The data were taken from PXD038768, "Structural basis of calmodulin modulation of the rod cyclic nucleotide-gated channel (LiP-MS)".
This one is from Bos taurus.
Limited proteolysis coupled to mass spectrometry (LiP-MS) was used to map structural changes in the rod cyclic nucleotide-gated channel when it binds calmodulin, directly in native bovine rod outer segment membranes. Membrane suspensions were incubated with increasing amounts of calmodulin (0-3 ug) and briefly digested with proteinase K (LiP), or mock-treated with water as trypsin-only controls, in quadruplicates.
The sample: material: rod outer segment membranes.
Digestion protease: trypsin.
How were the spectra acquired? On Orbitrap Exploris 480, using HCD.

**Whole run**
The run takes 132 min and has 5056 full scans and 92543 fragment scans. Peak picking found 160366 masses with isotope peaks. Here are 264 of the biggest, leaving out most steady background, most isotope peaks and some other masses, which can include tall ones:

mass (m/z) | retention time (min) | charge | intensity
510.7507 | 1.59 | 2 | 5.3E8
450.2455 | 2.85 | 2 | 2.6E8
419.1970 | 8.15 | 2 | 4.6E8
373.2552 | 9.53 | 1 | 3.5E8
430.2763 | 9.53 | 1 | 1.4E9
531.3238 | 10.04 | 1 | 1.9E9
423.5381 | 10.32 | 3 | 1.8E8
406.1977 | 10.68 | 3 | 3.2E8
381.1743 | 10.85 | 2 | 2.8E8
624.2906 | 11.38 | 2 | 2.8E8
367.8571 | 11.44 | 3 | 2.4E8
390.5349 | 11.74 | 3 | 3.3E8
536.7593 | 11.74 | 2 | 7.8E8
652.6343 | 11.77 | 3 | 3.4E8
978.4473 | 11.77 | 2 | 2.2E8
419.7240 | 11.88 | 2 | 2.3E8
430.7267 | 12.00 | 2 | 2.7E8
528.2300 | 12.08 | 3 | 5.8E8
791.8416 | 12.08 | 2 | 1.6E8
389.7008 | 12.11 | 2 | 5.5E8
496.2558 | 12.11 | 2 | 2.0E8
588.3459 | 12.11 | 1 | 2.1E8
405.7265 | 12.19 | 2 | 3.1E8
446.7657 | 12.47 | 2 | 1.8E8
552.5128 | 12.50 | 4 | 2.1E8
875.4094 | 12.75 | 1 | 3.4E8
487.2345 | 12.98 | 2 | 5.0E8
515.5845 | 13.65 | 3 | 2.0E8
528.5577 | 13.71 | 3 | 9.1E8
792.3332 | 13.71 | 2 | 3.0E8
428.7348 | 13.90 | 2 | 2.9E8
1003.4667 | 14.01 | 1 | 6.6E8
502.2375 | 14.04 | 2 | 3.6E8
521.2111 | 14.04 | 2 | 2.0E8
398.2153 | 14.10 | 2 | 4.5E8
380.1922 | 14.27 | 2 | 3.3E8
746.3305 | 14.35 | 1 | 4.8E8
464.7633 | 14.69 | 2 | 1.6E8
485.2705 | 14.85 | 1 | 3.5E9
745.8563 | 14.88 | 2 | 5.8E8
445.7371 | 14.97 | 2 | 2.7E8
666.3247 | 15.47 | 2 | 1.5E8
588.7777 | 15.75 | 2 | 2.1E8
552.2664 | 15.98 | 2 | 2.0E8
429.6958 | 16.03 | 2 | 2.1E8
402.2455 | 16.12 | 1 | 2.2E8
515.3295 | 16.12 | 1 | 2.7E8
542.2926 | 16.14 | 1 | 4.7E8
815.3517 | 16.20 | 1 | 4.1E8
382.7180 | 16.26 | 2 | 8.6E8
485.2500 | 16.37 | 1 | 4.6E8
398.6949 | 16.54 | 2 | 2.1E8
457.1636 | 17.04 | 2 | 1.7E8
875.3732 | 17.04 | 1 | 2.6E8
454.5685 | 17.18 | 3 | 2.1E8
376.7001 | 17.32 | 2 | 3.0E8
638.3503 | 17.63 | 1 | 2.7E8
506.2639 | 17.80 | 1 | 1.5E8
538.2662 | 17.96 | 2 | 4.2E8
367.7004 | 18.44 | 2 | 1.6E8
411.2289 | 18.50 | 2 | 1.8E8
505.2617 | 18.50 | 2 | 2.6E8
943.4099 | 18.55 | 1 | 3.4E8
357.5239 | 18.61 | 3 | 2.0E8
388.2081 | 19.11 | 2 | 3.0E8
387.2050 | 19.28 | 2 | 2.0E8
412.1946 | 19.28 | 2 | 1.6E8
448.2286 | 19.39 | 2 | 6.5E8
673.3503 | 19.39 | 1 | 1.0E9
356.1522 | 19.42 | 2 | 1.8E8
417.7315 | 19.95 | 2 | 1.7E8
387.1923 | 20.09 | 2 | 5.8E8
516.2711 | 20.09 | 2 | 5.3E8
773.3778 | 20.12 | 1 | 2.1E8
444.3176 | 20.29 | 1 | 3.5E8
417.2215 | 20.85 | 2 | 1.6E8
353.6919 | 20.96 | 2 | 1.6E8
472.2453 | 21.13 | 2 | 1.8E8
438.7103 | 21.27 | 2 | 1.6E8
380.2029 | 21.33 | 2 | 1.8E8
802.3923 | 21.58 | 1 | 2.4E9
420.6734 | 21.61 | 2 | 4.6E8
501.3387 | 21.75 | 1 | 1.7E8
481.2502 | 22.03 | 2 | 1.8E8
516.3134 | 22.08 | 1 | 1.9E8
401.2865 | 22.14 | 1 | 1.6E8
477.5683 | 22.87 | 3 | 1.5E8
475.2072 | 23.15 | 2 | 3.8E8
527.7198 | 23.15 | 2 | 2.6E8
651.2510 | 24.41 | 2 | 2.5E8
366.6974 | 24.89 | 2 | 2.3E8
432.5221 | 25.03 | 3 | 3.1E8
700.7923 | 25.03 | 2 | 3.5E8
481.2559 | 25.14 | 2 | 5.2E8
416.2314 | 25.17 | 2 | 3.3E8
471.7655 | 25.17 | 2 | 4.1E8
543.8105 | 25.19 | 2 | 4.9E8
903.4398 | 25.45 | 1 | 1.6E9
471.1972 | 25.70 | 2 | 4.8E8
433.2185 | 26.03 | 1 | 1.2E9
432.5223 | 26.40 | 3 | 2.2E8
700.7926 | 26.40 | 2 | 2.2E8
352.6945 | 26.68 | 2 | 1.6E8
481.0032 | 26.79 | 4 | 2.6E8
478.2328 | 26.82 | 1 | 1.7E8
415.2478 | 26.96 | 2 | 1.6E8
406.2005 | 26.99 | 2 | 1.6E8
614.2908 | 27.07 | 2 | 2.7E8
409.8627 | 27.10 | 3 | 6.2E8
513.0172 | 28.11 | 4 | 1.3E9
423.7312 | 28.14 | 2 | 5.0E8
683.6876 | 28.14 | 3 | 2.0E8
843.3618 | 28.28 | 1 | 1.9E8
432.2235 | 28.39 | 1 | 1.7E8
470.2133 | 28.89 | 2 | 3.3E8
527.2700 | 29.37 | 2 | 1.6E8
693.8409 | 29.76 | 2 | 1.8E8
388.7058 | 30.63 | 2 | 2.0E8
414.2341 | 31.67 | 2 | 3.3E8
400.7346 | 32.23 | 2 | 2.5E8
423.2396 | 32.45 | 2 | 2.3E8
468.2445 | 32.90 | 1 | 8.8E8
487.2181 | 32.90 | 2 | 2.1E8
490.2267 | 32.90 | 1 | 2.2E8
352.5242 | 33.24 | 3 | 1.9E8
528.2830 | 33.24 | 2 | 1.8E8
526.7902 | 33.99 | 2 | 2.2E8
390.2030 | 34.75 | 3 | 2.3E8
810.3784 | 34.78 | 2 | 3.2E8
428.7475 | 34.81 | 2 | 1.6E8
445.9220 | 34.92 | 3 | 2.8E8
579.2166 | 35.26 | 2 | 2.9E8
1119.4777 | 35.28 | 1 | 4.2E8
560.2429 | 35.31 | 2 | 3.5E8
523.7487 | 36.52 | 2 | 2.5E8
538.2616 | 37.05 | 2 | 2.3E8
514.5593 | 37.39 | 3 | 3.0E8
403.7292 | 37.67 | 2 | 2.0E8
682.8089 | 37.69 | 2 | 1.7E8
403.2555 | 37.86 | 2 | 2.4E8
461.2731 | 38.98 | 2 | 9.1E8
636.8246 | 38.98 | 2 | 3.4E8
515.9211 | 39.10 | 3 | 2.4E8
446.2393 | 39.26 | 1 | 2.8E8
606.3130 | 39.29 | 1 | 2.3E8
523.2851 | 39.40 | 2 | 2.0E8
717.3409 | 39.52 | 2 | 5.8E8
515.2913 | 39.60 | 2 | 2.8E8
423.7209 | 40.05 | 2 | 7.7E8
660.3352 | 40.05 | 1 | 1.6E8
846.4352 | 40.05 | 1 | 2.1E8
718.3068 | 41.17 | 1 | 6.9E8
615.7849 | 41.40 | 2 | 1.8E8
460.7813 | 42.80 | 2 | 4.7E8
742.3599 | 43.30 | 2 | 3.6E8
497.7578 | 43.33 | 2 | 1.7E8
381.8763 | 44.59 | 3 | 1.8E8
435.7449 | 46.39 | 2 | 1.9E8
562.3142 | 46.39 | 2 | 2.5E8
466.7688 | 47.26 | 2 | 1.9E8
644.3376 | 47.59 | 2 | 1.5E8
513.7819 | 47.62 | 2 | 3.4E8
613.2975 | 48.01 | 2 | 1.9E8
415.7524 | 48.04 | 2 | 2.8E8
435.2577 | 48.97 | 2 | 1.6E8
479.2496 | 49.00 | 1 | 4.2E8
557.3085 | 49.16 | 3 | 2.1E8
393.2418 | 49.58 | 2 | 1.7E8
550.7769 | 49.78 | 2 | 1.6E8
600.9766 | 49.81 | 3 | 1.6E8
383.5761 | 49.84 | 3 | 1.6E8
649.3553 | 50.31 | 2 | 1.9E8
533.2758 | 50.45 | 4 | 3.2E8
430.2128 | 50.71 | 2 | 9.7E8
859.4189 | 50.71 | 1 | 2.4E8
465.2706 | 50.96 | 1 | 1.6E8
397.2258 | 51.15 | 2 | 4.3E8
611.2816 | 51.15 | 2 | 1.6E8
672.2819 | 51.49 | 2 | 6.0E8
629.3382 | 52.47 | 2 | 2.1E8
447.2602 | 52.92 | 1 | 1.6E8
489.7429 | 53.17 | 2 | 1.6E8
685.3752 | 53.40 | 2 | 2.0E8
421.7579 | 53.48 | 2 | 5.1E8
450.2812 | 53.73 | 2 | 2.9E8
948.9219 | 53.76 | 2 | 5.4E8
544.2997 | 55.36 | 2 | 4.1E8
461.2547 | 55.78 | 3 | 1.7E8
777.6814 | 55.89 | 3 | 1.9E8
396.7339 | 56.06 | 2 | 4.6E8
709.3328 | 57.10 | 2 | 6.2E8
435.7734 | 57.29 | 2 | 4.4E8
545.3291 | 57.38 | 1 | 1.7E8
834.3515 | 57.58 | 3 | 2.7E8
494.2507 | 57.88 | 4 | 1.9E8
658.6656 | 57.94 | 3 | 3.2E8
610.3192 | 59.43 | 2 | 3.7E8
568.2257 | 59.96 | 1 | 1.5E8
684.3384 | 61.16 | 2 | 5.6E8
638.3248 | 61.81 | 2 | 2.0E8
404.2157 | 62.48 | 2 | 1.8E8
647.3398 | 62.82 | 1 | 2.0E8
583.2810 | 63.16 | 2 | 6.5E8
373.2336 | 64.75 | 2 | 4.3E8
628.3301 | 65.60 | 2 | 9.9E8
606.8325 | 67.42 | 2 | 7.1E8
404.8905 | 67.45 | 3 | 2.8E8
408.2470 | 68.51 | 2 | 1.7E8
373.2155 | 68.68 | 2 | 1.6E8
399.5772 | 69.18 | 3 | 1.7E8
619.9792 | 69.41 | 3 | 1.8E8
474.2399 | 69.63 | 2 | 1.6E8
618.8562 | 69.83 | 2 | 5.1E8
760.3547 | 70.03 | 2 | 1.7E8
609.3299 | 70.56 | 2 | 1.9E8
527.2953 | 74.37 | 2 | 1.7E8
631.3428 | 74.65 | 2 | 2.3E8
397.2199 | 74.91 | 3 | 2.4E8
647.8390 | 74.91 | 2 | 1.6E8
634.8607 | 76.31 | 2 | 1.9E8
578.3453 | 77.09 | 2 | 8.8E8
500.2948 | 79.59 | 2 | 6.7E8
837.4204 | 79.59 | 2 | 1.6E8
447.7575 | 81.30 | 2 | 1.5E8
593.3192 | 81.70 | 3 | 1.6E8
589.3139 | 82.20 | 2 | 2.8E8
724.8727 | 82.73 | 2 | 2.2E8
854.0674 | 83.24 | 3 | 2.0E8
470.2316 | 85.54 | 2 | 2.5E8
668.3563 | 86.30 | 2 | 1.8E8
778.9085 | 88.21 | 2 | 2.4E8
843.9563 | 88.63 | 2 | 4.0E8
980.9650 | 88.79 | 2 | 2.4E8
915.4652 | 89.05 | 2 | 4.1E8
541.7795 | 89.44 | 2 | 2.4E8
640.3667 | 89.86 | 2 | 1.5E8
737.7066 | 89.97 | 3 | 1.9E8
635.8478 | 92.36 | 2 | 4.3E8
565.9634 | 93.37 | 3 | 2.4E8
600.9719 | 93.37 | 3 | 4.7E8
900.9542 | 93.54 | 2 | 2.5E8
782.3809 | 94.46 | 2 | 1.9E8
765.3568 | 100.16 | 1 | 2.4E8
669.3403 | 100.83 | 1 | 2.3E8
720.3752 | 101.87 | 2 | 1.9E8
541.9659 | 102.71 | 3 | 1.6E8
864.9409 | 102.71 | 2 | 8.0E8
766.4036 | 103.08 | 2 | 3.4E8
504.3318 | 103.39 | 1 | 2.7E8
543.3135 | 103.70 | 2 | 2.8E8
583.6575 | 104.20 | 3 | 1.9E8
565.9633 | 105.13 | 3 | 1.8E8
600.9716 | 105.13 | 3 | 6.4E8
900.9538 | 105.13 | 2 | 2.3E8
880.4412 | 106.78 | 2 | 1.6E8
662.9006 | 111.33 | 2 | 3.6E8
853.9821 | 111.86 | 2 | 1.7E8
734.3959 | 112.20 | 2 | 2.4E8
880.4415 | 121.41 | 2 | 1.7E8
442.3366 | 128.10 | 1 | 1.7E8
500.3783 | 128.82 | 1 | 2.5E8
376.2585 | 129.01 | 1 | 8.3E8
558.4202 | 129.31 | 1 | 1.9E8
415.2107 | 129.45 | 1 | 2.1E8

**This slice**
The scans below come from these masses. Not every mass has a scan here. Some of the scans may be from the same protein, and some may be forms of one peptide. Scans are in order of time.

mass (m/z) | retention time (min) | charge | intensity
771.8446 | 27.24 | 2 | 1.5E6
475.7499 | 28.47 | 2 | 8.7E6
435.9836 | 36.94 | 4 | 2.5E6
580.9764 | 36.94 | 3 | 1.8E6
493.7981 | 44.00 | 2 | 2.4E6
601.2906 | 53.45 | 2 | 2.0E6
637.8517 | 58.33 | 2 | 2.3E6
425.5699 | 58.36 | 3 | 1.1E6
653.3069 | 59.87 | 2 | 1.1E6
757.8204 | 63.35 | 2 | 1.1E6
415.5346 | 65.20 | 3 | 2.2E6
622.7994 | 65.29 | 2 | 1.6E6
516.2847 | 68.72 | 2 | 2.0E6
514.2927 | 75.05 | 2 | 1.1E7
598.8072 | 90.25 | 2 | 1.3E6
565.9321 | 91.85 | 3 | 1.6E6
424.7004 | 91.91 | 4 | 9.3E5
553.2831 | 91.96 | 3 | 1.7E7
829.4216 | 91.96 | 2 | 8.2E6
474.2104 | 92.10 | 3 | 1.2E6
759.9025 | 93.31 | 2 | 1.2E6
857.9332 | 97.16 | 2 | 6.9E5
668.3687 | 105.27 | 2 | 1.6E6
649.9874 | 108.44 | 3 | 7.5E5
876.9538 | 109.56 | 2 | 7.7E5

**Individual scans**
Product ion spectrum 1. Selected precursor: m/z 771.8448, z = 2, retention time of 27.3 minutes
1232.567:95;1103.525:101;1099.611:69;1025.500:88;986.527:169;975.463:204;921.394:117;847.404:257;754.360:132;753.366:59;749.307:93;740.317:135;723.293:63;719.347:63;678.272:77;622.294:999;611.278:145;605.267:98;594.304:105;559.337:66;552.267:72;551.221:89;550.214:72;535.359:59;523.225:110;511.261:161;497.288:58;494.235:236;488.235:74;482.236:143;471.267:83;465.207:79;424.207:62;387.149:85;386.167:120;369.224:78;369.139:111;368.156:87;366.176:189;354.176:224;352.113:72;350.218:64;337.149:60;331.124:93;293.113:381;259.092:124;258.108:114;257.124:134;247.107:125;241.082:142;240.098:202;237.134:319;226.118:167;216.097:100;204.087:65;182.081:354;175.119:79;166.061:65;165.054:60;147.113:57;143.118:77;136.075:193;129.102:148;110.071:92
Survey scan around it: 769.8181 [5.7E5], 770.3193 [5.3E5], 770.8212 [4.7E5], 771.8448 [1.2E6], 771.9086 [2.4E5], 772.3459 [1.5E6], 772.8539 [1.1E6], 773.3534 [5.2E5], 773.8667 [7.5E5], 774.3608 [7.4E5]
Best hit: VHEQQPQQQEEY
How sure: confident
Fragment annotation:
y1	182.081
y7	921.394
b2	237.134
b3	366.176
b4	494.235
b5	622.294
b6	719.347
b7	847.404
b7²⁺	424.207
b8	975.463
b8²⁺	488.235
b9	1103.525
b9²⁺	552.267
b10	1232.567
y2-H2O	293.113
y4-H2O	550.214
y5-H2O	678.272
b5-NH3	605.267
internal QP	226.118
internal EQ-H2O	240.098
internal EE-H2O	241.082
internal QQ	257.124
internal EQ	258.108
internal EE	259.092
internal QQP	354.176
internal EQQ-H2O	368.156
internal QEE-H2O	369.139
internal EQQ	386.167
internal QEE	387.149
internal QQPQ	482.236
internal HEQQ	523.225
internal PQQQE	611.278
internal PQQQEE	740.317
imm(H)	110.071
imm(Y)	136.075

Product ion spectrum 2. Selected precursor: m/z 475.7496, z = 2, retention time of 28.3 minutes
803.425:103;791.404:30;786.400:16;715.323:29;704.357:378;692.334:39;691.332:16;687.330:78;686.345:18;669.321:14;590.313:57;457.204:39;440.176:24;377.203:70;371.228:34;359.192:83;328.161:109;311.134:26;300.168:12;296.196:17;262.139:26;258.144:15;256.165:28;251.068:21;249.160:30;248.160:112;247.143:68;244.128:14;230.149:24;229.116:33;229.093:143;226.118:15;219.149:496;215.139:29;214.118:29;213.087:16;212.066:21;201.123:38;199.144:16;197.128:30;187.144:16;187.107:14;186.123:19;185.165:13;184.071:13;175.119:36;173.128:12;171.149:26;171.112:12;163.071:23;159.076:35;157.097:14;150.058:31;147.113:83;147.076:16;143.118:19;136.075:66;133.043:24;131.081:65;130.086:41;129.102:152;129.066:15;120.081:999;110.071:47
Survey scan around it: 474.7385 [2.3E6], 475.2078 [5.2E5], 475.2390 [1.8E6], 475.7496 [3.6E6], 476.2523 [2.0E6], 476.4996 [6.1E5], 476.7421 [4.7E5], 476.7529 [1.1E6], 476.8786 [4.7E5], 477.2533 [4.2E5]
Best hit: FVNNVETK
How sure: confident
Fragment annotation:
y1	147.113
y2	248.160
y3	377.203
y5	590.313
y6	704.357
y7	803.425
b2	247.143
y1-H2O	129.102
y1-NH3	130.086
y2-H2O	230.149
y3-H2O	359.192
y6-H2O	686.345
y6-NH3	687.330
y7-NH3	786.400
a2	219.149
internal VN-CO	186.123
internal VE-CO	201.123
internal VN	214.118
internal NN	229.093
internal VE	229.116
internal VNN	328.161
internal NNVE	457.204
imm(F)	120.081

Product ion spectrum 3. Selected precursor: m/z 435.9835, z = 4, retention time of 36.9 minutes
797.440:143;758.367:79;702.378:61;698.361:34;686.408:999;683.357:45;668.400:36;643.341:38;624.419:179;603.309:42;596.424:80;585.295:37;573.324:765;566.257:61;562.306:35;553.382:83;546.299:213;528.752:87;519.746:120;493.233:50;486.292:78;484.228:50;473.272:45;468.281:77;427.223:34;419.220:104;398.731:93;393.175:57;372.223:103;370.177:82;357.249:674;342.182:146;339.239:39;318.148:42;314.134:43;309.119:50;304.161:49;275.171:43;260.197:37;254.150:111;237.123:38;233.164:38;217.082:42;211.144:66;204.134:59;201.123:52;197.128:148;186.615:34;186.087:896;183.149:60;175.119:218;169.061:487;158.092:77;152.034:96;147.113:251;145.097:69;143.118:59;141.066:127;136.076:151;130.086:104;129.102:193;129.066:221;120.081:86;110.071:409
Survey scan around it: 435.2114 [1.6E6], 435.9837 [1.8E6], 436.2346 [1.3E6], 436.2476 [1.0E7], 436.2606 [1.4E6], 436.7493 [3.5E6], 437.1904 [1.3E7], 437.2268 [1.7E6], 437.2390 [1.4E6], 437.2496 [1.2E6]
Best hit: HTANSHHLSALVTPAGK
How sure: confident
Fragment annotation:
y1	147.113
y2	204.134
y3	275.171
y4	372.223
y4²⁺	186.615
y5	473.272
b7²⁺	393.175
b9²⁺	493.233
b10²⁺	528.752
b11²⁺	585.295
y1-H2O	129.102
y1-NH3	130.086
y7-NH3	668.400
b9-H2O²⁺	484.228
b10-H2O²⁺	519.746
imm(H)	110.071
Probable second peptide in the scan: RVLIAAHGNSLR (3+), giving y1 175.119, y5 546.299, b5 553.382, b6 624.419, y6 683.357

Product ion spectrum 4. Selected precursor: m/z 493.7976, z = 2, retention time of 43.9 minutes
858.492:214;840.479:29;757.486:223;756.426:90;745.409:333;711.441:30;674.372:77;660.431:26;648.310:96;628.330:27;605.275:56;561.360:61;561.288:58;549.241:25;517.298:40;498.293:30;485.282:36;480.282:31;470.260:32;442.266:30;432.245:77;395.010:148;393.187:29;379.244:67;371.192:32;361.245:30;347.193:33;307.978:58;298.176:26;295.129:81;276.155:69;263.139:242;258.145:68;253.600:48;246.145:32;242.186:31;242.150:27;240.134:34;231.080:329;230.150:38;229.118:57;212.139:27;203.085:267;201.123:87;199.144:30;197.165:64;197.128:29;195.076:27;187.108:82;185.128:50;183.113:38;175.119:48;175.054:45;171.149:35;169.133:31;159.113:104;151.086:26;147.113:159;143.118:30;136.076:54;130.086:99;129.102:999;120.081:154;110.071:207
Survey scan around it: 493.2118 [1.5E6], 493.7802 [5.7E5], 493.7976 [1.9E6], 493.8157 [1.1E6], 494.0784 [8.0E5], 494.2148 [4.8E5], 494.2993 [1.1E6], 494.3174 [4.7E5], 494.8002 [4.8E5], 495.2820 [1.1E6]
Best hit: KLALEGVEK
How sure: confident
Fragment annotation:
y1	147.113
y2	276.155
y4	432.245
y5	561.288
y6	674.372
y7	745.409
y8	858.492
b2	242.186
b7	711.441
b8	840.479
y1-H2O	129.102
y1-NH3	130.086
y2-H2O	258.145
b6-NH3²⁺	298.176
p-NH3²⁺	485.282
internal ALEG	371.192

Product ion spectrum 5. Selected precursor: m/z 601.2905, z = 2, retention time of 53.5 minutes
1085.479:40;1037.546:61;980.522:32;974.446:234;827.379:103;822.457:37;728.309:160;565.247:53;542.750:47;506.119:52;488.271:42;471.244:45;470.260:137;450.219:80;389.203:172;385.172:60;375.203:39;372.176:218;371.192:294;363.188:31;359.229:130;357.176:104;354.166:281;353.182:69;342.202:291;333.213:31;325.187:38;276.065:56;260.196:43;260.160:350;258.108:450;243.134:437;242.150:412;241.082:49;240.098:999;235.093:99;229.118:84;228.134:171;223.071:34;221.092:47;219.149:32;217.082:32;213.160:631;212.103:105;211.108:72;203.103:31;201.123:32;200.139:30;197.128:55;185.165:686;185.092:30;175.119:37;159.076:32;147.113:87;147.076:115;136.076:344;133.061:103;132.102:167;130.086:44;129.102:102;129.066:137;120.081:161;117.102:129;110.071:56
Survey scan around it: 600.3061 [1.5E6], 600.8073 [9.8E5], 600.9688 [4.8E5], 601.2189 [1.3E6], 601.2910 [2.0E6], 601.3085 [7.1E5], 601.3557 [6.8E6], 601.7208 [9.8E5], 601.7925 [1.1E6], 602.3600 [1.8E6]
Best hit: VQFVYDSSEK
How sure: confident
Fragment annotation:
y1	147.113
y3	363.188
y4	450.219
y5	565.247
y6	728.309
y7	827.379
y8	974.446
b2	228.134
b3	375.203
y1-H2O	129.102
y1-NH3	130.086
y9-NH3	1085.479
y9-H2O²⁺	542.750
b2-NH3	211.108
a2	200.139
imm(F)	120.081
imm(Y)	136.076

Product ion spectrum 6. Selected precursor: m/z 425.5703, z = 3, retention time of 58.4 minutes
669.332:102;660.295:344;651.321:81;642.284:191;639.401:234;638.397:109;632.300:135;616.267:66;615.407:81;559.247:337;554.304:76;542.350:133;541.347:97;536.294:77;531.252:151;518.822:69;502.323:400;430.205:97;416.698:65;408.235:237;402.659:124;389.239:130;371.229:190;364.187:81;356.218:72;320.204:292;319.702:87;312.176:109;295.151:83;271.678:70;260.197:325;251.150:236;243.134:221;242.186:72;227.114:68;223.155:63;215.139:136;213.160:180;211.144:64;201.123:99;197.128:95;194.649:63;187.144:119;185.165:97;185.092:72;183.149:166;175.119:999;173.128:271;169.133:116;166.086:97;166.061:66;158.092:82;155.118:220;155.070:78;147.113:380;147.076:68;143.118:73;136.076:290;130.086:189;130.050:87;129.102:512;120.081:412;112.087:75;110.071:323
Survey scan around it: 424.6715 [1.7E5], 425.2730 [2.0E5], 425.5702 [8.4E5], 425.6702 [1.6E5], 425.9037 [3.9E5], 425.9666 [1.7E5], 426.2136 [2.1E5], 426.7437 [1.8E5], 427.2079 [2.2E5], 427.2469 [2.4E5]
Best hit: SREGETIIELK
How sure: confident
Fragment annotation:
y1	147.113
y2	260.197
y3	389.239
y4	502.323
y5	615.407
b4	430.205
b5	559.247
b6	660.295
y1-H2O	129.102
y1-NH3	130.086
y2-H2O	242.186
y3-H2O	371.229
b2-NH3	227.114
b6-H2O	642.284
a5	531.252
a6	632.300
internal IIE	356.218
imm(R-NH3)	112.087

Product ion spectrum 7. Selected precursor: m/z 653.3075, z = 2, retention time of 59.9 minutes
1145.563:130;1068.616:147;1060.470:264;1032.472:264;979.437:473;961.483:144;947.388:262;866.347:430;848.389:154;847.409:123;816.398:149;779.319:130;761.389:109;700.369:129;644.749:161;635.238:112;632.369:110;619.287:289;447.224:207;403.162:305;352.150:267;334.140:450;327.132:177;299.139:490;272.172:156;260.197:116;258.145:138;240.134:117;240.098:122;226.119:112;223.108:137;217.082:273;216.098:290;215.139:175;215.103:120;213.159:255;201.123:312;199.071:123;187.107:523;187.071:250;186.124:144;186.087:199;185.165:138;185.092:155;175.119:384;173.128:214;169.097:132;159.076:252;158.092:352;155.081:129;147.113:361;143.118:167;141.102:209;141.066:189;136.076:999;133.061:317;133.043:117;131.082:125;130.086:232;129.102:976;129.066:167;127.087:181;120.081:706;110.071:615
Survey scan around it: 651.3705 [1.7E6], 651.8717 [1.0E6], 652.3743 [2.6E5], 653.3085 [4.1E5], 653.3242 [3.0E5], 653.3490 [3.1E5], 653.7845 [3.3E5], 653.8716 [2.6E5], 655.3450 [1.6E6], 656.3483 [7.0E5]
Best hit: SAEGLDFEANPR
How sure: probable
Fragment annotation:
y1	175.119
y2	272.172
y7	848.389
y8	961.483
b2	159.076
y1-NH3	158.092
b2-H2O	141.066
b4-H2O	327.132
a2	131.082
imm(F)	120.081

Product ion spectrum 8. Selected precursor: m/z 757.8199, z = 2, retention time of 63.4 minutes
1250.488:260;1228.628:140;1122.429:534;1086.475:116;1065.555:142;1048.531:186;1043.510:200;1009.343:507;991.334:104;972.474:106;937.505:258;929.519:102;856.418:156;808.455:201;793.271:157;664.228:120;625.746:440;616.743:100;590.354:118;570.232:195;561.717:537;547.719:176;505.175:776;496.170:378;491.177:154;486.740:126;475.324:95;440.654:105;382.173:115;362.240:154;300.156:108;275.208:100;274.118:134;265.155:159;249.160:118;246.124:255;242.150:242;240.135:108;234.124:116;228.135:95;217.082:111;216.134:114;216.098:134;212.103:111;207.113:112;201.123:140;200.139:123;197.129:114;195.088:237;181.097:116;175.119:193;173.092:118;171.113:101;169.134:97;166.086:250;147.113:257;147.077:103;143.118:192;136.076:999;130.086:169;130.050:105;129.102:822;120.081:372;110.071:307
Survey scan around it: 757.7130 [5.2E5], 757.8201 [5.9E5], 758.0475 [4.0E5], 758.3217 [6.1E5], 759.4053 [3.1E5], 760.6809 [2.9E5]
Best hit: GHC(cam)GHDESELQVF
How sure: confident
Fragment annotation:
y1	166.086
y2	265.155
b2	195.088
b6	664.228
b7	793.271
b8²⁺	440.654
b9	1009.343
b9²⁺	505.175
b10	1122.429
b10²⁺	561.717
b11	1250.488
b11²⁺	625.746
y9-NH3	1086.475
b9-H2O	991.334
b9-H2O²⁺	496.170
b11-H2O²⁺	616.743
internal QV-CO	200.139
internal ES	217.082
internal QV	228.135
internal LQ	242.150
imm(H)	110.071
imm(F)	120.081

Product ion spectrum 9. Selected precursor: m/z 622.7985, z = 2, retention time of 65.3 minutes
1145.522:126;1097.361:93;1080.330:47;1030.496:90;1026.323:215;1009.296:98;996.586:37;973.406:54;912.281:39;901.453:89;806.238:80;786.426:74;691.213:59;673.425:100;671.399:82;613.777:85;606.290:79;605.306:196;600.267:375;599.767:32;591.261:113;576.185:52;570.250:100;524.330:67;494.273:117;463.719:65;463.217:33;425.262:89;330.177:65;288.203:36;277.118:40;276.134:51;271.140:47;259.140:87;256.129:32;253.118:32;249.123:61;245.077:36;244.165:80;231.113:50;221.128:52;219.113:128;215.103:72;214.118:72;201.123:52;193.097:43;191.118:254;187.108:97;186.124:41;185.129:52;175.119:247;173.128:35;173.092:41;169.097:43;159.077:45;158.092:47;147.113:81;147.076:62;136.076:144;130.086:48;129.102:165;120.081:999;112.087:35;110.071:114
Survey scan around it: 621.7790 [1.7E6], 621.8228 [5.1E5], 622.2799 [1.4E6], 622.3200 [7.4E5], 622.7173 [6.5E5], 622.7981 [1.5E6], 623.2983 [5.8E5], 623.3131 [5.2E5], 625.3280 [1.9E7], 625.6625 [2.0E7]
Best hit: VDEDDFVHIR
How sure: confident
Fragment annotation:
y1	175.119
y2	288.203
y3	425.262
y4	524.330
y5	671.399
y6	786.426
y7	901.453
y8	1030.496
y9	1145.522
b2	215.103
y1-NH3	158.092
a2	187.108
imm(H)	110.071
imm(R-NH3)	112.087
imm(F)	120.081

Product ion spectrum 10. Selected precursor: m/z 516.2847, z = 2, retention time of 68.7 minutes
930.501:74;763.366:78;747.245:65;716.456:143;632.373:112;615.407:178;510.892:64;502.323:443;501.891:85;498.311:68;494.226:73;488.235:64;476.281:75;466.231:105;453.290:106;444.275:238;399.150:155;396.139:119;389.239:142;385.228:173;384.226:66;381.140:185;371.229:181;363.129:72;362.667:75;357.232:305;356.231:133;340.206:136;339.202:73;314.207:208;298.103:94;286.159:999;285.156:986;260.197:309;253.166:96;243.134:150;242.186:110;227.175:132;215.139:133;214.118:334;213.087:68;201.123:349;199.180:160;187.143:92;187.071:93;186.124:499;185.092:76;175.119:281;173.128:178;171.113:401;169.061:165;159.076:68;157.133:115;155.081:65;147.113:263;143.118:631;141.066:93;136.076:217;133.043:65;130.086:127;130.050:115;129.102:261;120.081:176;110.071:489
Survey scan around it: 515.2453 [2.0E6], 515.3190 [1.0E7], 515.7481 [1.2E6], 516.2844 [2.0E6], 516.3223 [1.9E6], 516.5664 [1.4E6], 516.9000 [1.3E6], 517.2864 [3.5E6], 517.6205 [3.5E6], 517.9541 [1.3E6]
Compared with scan 6, this peptide measures about 243.13 Da lighter. Shared peaks include scan 6's y1, y2, y3, y4 and y5. Moved by the same mass: that scan's b4 to 187.071 (b2 here).
Best hit: EGETIIELK
How sure: confident
Fragment annotation:
y1	147.113
y2	260.197
y3	389.239
y4	502.323
y5	615.407
y6	716.456
b2	187.071
y1-H2O	129.102
y1-NH3	130.086
y2-H2O	242.186
y3-H2O	371.229
b2-H2O	169.061
b3-H2O	298.103
b4-H2O	399.150
a2	159.076

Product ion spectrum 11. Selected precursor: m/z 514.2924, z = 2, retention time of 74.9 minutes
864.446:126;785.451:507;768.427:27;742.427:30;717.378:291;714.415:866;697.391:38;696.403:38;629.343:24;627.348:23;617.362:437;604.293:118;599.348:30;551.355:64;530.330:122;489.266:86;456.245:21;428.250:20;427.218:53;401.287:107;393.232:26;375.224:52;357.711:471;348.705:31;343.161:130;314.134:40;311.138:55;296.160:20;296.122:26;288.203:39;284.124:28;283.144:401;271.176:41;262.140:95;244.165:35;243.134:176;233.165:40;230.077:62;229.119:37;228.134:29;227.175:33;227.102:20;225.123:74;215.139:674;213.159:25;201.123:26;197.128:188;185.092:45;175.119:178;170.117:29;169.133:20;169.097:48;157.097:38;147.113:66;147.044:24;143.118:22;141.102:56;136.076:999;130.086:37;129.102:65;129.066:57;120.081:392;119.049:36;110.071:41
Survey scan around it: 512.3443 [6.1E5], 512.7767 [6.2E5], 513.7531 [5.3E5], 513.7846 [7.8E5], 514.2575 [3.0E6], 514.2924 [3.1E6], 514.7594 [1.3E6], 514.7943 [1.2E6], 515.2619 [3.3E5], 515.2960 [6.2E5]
Best hit: EIAPSELLR
How sure: confident
Fragment annotation:
y1	175.119
y2	288.203
y3	401.287
y4	530.330
y5	617.362
y6	714.415
y6²⁺	357.711
y7	785.451
y7²⁺	393.232
b2	243.134
y2-NH3	271.176
y5-H2O	599.348
y6-H2O	696.403
y6-NH3	697.391
y6-H2O²⁺	348.705
y7-NH3	768.427
b2-H2O	225.123
b3-H2O	296.160
a2	215.139
internal AP-CO	141.102
internal PS-CO	157.097
internal AP	169.097
internal PS	185.092
internal LL	227.175
internal PSE-H2O	296.122
internal PSE	314.134
internal PSEL	427.218

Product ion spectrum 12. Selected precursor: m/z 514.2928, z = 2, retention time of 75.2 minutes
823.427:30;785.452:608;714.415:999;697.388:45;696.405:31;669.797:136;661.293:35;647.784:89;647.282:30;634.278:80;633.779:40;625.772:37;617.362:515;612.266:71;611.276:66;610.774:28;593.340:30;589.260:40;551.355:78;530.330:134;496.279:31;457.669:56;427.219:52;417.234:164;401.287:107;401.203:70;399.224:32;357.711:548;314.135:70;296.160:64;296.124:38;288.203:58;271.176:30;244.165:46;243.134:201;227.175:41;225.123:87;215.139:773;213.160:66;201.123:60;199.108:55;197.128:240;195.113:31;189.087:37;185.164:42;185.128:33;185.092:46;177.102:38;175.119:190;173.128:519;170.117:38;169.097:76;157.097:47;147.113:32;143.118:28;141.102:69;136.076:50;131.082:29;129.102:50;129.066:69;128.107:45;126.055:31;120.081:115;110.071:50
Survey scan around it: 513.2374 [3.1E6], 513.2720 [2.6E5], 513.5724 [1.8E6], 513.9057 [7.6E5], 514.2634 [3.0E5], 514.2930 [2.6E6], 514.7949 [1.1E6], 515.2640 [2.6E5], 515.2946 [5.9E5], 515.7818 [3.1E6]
The same precursor as scan 11 and at about the same time. Recurring here: scan 11's y1, y2, y3, y4, y5, y6, y6²⁺ and y7.
Best hit: EIAPSELLR
How sure: confident
Fragment annotation:
y1	175.119
y2	288.203
y3	401.287
y4	530.330
y5	617.362
y6	714.415
y6²⁺	357.711
y7	785.452
b2	243.134
y2-NH3	271.176
y6-H2O	696.405
y6-NH3	697.388
b2-H2O	225.123
b3-H2O	296.160
a2	215.139
internal AP-CO	141.102
internal PS-CO	157.097
internal AP	169.097
internal PS	185.092
internal IA	185.128
internal LL	227.175
internal PSE-H2O	296.124
internal PSE	314.135
internal PSEL	427.219

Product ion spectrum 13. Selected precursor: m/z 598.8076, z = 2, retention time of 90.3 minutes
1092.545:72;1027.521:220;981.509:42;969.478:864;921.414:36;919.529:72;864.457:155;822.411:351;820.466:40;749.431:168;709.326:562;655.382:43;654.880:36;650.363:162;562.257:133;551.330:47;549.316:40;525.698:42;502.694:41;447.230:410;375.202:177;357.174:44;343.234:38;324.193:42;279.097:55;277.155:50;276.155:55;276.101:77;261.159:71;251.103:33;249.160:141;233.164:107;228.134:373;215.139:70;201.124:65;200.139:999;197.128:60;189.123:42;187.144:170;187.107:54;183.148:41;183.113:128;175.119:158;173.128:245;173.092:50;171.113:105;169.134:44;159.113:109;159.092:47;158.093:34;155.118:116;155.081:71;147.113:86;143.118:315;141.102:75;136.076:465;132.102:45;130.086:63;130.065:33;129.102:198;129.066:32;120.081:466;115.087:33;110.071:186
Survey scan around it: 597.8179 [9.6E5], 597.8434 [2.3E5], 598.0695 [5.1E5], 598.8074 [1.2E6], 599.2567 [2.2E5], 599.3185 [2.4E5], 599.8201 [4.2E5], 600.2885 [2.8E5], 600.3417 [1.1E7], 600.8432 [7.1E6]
Best hit: NIFIFDGSQR
How sure: confident
Fragment annotation:
y1	175.119
y4	447.230
y5	562.257
y6	709.326
y7	822.411
y8	969.478
b2	228.134
b3	375.202
y1-NH3	158.093
a2	200.139
internal IF-CO	233.164
internal IF	261.159
imm(F)	120.081

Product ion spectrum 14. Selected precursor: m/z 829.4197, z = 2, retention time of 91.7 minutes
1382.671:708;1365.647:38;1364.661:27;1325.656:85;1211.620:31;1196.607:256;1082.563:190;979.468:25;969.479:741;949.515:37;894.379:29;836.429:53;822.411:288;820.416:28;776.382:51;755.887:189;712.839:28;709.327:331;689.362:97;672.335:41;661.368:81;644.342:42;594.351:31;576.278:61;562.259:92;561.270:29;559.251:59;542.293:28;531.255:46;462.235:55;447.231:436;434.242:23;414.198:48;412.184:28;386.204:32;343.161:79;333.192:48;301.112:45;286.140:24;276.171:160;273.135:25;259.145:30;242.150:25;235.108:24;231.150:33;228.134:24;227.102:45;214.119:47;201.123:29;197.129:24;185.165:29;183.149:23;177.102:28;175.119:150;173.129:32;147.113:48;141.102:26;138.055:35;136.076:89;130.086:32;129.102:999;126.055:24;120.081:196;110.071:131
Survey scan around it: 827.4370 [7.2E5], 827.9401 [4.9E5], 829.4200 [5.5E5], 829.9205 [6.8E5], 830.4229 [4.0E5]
Compared with scan 13, this peptide measures about 461.22 Da heavier. Recurring here: scan 13's y1, y4, y5, y6, y7 and y8. Shifted by that mass: scan 13's b2 to 689.362 (b6 here), b3 to 836.429 (b7 here).
Best hit: FKGENIFIFDGSQR
How sure: confident
Fragment annotation:
y1	175.119
y4	447.231
y5	562.259
y6	709.327
y7	822.411
y8	969.479
y9	1082.563
y10	1196.607
y11	1325.656
y12	1382.671
y13²⁺	755.887
b2	276.171
b3	333.192
b4	462.235
b5	576.278
b6	689.362
b7	836.429
b8	949.515
b10	1211.620
y12-H2O	1364.661
y12-NH3	1365.647
b2-NH3	259.145
b5-NH3	559.251
b6-NH3	672.335
a4	434.242
a6	661.368
p-H2O²⁺	820.416
internal NI	228.134
internal GEN	301.112
internal GENI	414.198
imm(F)	120.081

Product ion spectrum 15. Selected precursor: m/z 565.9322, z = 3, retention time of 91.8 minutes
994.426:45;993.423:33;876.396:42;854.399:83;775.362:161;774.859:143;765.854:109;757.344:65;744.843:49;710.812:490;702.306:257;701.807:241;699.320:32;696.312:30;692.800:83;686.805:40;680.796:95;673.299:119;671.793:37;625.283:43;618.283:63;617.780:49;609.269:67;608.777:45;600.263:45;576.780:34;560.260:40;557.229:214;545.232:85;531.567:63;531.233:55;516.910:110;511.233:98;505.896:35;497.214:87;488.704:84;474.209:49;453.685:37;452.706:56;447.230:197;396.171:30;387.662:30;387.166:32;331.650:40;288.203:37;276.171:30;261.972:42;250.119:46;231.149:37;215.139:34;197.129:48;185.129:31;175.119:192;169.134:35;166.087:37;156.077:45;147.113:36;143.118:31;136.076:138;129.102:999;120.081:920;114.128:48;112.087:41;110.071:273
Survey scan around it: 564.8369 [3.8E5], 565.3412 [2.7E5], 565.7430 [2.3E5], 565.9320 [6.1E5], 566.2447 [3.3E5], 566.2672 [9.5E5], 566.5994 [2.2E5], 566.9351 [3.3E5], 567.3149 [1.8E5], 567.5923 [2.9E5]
Best hit: not identified

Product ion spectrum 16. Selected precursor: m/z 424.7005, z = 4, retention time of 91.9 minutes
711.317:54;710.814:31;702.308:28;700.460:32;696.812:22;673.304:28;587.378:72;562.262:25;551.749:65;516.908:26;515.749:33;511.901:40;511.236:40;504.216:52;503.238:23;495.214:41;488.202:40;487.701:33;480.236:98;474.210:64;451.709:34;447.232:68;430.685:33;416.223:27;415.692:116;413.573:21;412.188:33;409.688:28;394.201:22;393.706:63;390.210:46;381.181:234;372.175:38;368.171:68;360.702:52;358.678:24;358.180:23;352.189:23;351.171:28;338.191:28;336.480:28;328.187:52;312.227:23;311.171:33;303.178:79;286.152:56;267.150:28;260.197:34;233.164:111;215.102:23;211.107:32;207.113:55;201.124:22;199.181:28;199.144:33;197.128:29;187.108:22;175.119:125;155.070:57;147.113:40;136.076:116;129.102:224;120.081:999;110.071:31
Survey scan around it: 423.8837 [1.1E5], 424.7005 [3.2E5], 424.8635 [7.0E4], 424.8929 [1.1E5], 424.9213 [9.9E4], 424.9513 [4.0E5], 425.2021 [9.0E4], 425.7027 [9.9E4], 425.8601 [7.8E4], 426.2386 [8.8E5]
Best hit: FKGENIFIFDGSQR plus a calcium ion in place of two protons (+37.947 Da), site not determined
How sure: probable
Fragment annotation:
y1	175.119
y2	303.178
y3	390.210
y4	447.232
y7²⁺	430.685
y8²⁺	504.216
y12²⁺	710.814
y13³⁺	516.908
y2-NH3	286.152
y8-H2O²⁺	495.214
y9-H2O²⁺	551.749
y11-H2O²⁺	673.304
y12-NH3²⁺	702.308
imm(F)	120.081

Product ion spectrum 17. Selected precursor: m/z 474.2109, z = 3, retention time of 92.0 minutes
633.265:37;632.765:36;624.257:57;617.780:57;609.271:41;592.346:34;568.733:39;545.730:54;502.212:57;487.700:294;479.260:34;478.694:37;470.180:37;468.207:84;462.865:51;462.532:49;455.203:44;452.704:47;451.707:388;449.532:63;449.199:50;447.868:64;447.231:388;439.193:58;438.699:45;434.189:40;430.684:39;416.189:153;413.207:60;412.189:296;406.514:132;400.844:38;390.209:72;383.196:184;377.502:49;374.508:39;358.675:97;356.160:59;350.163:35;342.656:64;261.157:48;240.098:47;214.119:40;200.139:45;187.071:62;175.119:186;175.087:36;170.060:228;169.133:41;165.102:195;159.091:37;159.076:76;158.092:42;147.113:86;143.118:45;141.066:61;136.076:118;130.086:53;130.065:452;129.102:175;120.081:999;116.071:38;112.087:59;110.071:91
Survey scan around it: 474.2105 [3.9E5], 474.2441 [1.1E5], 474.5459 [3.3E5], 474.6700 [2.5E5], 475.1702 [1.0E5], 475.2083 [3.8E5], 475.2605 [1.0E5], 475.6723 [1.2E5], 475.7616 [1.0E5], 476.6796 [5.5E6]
Best hit: none found

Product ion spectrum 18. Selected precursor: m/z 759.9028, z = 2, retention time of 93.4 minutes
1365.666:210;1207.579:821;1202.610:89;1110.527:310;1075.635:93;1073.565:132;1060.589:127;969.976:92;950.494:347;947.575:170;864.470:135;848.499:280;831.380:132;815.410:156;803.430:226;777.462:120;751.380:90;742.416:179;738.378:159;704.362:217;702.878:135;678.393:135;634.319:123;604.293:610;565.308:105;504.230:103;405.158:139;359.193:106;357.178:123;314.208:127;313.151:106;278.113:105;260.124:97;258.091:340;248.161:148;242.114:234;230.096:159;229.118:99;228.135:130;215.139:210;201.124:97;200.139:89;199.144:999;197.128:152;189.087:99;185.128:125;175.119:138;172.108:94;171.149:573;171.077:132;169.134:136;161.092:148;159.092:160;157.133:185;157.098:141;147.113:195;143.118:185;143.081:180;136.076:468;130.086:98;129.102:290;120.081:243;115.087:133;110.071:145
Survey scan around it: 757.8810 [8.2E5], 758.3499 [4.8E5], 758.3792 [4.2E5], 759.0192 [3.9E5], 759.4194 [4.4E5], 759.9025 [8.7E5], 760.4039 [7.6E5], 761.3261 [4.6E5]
Compared with scan 2, this peptide measures about 568.31 Da heavier. The peaks in common include scan 2's y1, y2, y6 and y7.
Best hit: VVIPC(cam)FVNNVETK
How sure: confident
Fragment annotation:
y1	147.113
y2	248.161
y6	704.362
y7	803.430
y8	950.494
y9	1110.527
y10	1207.579
y10²⁺	604.293
b2	199.144
y1-H2O	129.102
y1-NH3	130.086
y3-H2O	359.193
a2	171.149
internal PC(cam)F	405.158
internal PC(cam)FV	504.230
imm(F)	120.081

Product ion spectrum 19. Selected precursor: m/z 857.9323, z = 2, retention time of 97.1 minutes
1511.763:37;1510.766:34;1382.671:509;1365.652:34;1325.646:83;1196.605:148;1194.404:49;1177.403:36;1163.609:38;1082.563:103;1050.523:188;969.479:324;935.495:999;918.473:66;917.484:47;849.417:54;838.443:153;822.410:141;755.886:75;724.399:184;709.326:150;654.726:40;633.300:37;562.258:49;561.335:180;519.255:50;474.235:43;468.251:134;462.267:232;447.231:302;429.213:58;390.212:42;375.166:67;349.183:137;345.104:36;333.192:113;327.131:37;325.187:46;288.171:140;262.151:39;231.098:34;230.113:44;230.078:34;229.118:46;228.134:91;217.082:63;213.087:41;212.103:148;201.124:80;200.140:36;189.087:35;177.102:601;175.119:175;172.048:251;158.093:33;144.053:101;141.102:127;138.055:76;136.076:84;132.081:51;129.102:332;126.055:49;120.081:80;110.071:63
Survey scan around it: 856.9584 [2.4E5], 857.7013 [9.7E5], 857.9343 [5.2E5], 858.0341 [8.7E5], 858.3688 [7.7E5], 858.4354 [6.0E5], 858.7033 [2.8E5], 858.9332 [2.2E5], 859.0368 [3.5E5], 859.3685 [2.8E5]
Relative to scan 14, the neutral mass is about 57.03 Da heavier. Recurring here: that scan's y5, y6, y7, y8, y9, y10, y12 and y13²⁺. Shifted by that mass: scan 14's b2 to 333.192, b3 to 390.212, b4 to 519.255, b5 to 633.300.
Best hit: (cam)-FKGENIFIFDGSQR
How sure: probable
Fragment annotation:
y1	175.119
y4	447.231
y5	562.258
y6	709.326
y7	822.410
y8	969.479
y9	1082.563
y10	1196.605
y12	1382.671
y13	1510.766
y13²⁺	755.886
b2	333.192
b3	390.212
b4	519.255
b5	633.300
b11	1325.646
y1-NH3	158.093
y12-NH3	1365.652
a1	177.102
p-NH3²⁺	849.417
internal NI-CO	200.140
internal NI	228.134
imm(F)	120.081
y13 iso1	1511.763

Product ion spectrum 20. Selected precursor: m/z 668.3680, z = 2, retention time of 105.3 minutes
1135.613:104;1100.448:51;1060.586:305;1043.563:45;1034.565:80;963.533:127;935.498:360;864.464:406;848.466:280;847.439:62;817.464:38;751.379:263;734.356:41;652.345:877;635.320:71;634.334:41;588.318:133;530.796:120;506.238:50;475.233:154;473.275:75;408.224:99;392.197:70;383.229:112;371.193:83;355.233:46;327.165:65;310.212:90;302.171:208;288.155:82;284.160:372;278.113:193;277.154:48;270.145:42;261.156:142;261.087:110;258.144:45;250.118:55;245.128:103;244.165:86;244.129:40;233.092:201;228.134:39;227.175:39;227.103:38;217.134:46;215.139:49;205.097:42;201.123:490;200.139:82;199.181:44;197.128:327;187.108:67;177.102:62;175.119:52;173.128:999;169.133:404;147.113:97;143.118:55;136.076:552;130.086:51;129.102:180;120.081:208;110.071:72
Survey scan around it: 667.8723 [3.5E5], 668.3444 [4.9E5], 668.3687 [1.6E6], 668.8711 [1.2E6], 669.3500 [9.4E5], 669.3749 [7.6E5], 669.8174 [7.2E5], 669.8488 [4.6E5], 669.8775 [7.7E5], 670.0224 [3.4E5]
Best hit: SITVSPVPFFNK
How sure: confident
Fragment annotation:
y1	147.113
y2	261.156
y3	408.224
y5	652.345
y7	848.466
y8	935.498
y9	1034.565
y10	1135.613
b2	201.123
b3	302.171
y1-H2O	129.102
y1-NH3	130.086
y2-NH3	244.129
y5-NH3	635.320
b3-H2O	284.160
b4-H2O	383.229
a2	173.128
internal PV-CO	169.133
internal VS	187.108
internal PV	197.128
internal IT	215.139
internal PF-CO	217.134
internal PF	245.128
internal TVS-H2O	270.145
internal TVS	288.155
internal PFF	392.197
internal PFFN	506.238
internal PVPFF	588.318
imm(F)	120.081

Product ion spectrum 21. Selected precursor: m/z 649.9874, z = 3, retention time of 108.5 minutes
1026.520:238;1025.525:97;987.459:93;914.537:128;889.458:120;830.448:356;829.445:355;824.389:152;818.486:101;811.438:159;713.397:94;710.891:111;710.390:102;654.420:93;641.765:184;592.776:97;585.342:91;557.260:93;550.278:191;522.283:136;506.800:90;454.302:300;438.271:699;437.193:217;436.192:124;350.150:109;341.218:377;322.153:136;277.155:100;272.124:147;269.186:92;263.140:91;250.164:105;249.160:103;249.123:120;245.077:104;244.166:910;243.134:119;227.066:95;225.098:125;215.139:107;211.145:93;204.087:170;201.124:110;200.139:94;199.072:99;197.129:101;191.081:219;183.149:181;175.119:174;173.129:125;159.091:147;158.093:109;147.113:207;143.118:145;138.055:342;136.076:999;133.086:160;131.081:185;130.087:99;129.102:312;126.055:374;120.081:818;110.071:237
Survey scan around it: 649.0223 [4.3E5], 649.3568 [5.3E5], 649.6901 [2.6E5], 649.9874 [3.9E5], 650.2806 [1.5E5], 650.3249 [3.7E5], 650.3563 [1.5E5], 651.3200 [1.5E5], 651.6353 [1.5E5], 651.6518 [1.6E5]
Best hit: EDLLSHFYETGAFPPPK
How sure: probable
Fragment annotation:
y1	147.113
y2	244.166
y3	341.218
y4	438.271
y5	585.342
y7	713.397
b2	245.077
y1-H2O	129.102
y1-NH3	130.087
b2-H2O	227.066
b7-H2O	824.389
b8-H2O	987.459
imm(H)	110.071
imm(F)	120.081
imm(Y)	136.076

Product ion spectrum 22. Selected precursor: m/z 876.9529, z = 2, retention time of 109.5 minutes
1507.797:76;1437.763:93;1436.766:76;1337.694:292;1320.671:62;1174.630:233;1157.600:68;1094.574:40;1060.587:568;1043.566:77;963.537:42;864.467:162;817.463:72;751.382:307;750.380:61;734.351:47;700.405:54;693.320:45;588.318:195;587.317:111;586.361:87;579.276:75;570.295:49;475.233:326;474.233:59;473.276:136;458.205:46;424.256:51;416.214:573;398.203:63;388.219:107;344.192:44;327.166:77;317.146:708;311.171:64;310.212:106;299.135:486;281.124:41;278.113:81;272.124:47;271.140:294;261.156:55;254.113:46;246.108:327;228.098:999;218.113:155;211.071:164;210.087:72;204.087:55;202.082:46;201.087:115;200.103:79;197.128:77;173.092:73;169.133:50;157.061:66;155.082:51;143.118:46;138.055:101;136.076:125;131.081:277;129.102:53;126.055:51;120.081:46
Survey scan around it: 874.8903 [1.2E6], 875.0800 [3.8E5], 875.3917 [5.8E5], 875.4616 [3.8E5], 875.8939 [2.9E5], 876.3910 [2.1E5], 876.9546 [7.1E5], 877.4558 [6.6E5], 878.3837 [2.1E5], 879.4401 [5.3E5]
Best hit: none found

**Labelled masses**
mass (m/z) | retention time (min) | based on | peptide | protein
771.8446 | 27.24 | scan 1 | VHEQQPQQQEEY | MAPRE2
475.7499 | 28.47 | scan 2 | FVNNVETK | CD47
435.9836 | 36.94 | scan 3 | HTANSHHLSALVTPAGK | LAMP5
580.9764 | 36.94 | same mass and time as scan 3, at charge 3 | HTANSHHLSALVTPAGK | LAMP5
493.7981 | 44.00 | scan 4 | KLALEGVEK | MAPRE2
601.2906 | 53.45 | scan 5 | VQFVYDSSEK | LAMP5
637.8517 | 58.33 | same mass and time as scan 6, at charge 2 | SREGETIIELK | CD47
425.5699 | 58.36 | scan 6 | SREGETIIELK | CD47
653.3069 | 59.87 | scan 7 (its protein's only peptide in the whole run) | SAEGLDFEANPR | DCHS1 (rests on one peptide)
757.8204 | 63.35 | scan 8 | GHC(cam)GHDESELQVF | LAMP5
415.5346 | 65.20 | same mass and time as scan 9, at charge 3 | VDEDDFVHIR | Cystatin domain-containing protein (A0AAA9SFS1) (or a close relative)
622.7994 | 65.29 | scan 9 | VDEDDFVHIR | Cystatin domain-containing protein (A0AAA9SFS1) (or a close relative)
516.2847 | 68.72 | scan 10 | EGETIIELK | CD47
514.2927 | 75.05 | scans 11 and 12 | EIAPSELLR | CD47
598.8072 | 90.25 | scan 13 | NIFIFDGSQR | CD47
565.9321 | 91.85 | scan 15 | unassigned | -
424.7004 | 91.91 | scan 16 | FKGENIFIFDGSQR + a calcium ion in place of two protons (+37.947 Da) (site open) | CD47
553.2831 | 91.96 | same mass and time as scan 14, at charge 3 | FKGENIFIFDGSQR | CD47
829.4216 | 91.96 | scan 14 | FKGENIFIFDGSQR | CD47
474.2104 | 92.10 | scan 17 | unassigned | -
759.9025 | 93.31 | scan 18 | VVIPC(cam)FVNNVETK | CD47
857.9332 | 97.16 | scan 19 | (cam)-FKGENIFIFDGSQR | CD47
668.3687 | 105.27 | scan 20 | SITVSPVPFFNK | DNAJC6
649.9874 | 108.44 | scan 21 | EDLLSHFYETGAFPPPK | LPGAT1
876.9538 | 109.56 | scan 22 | unassigned | -

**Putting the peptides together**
- Scans 1 and 4: 2 peptides of Microtubule-associated protein RP/EB family member 2 (MAPRE2, Q3SZP2). These scans cover residues 254-262 and 315-326 of its 326 residues.
- Scans 2, 6, 10, 11, 12, 13, 14, 16, 18 and 19: 7 peptides of Leukocyte surface antigen CD47 (CD47, Q9N0K1). These scans cover residues 37-49, 60-73, 85-93 and 118-128 of its 303 residues.
- Scans 3, 5 and 8: 3 peptides of Lysosome-associated membrane glycoprotein 5 (LAMP5, A4FV27). These scans cover residues 97-109, 141-150 and 162-178 of its 280 residues.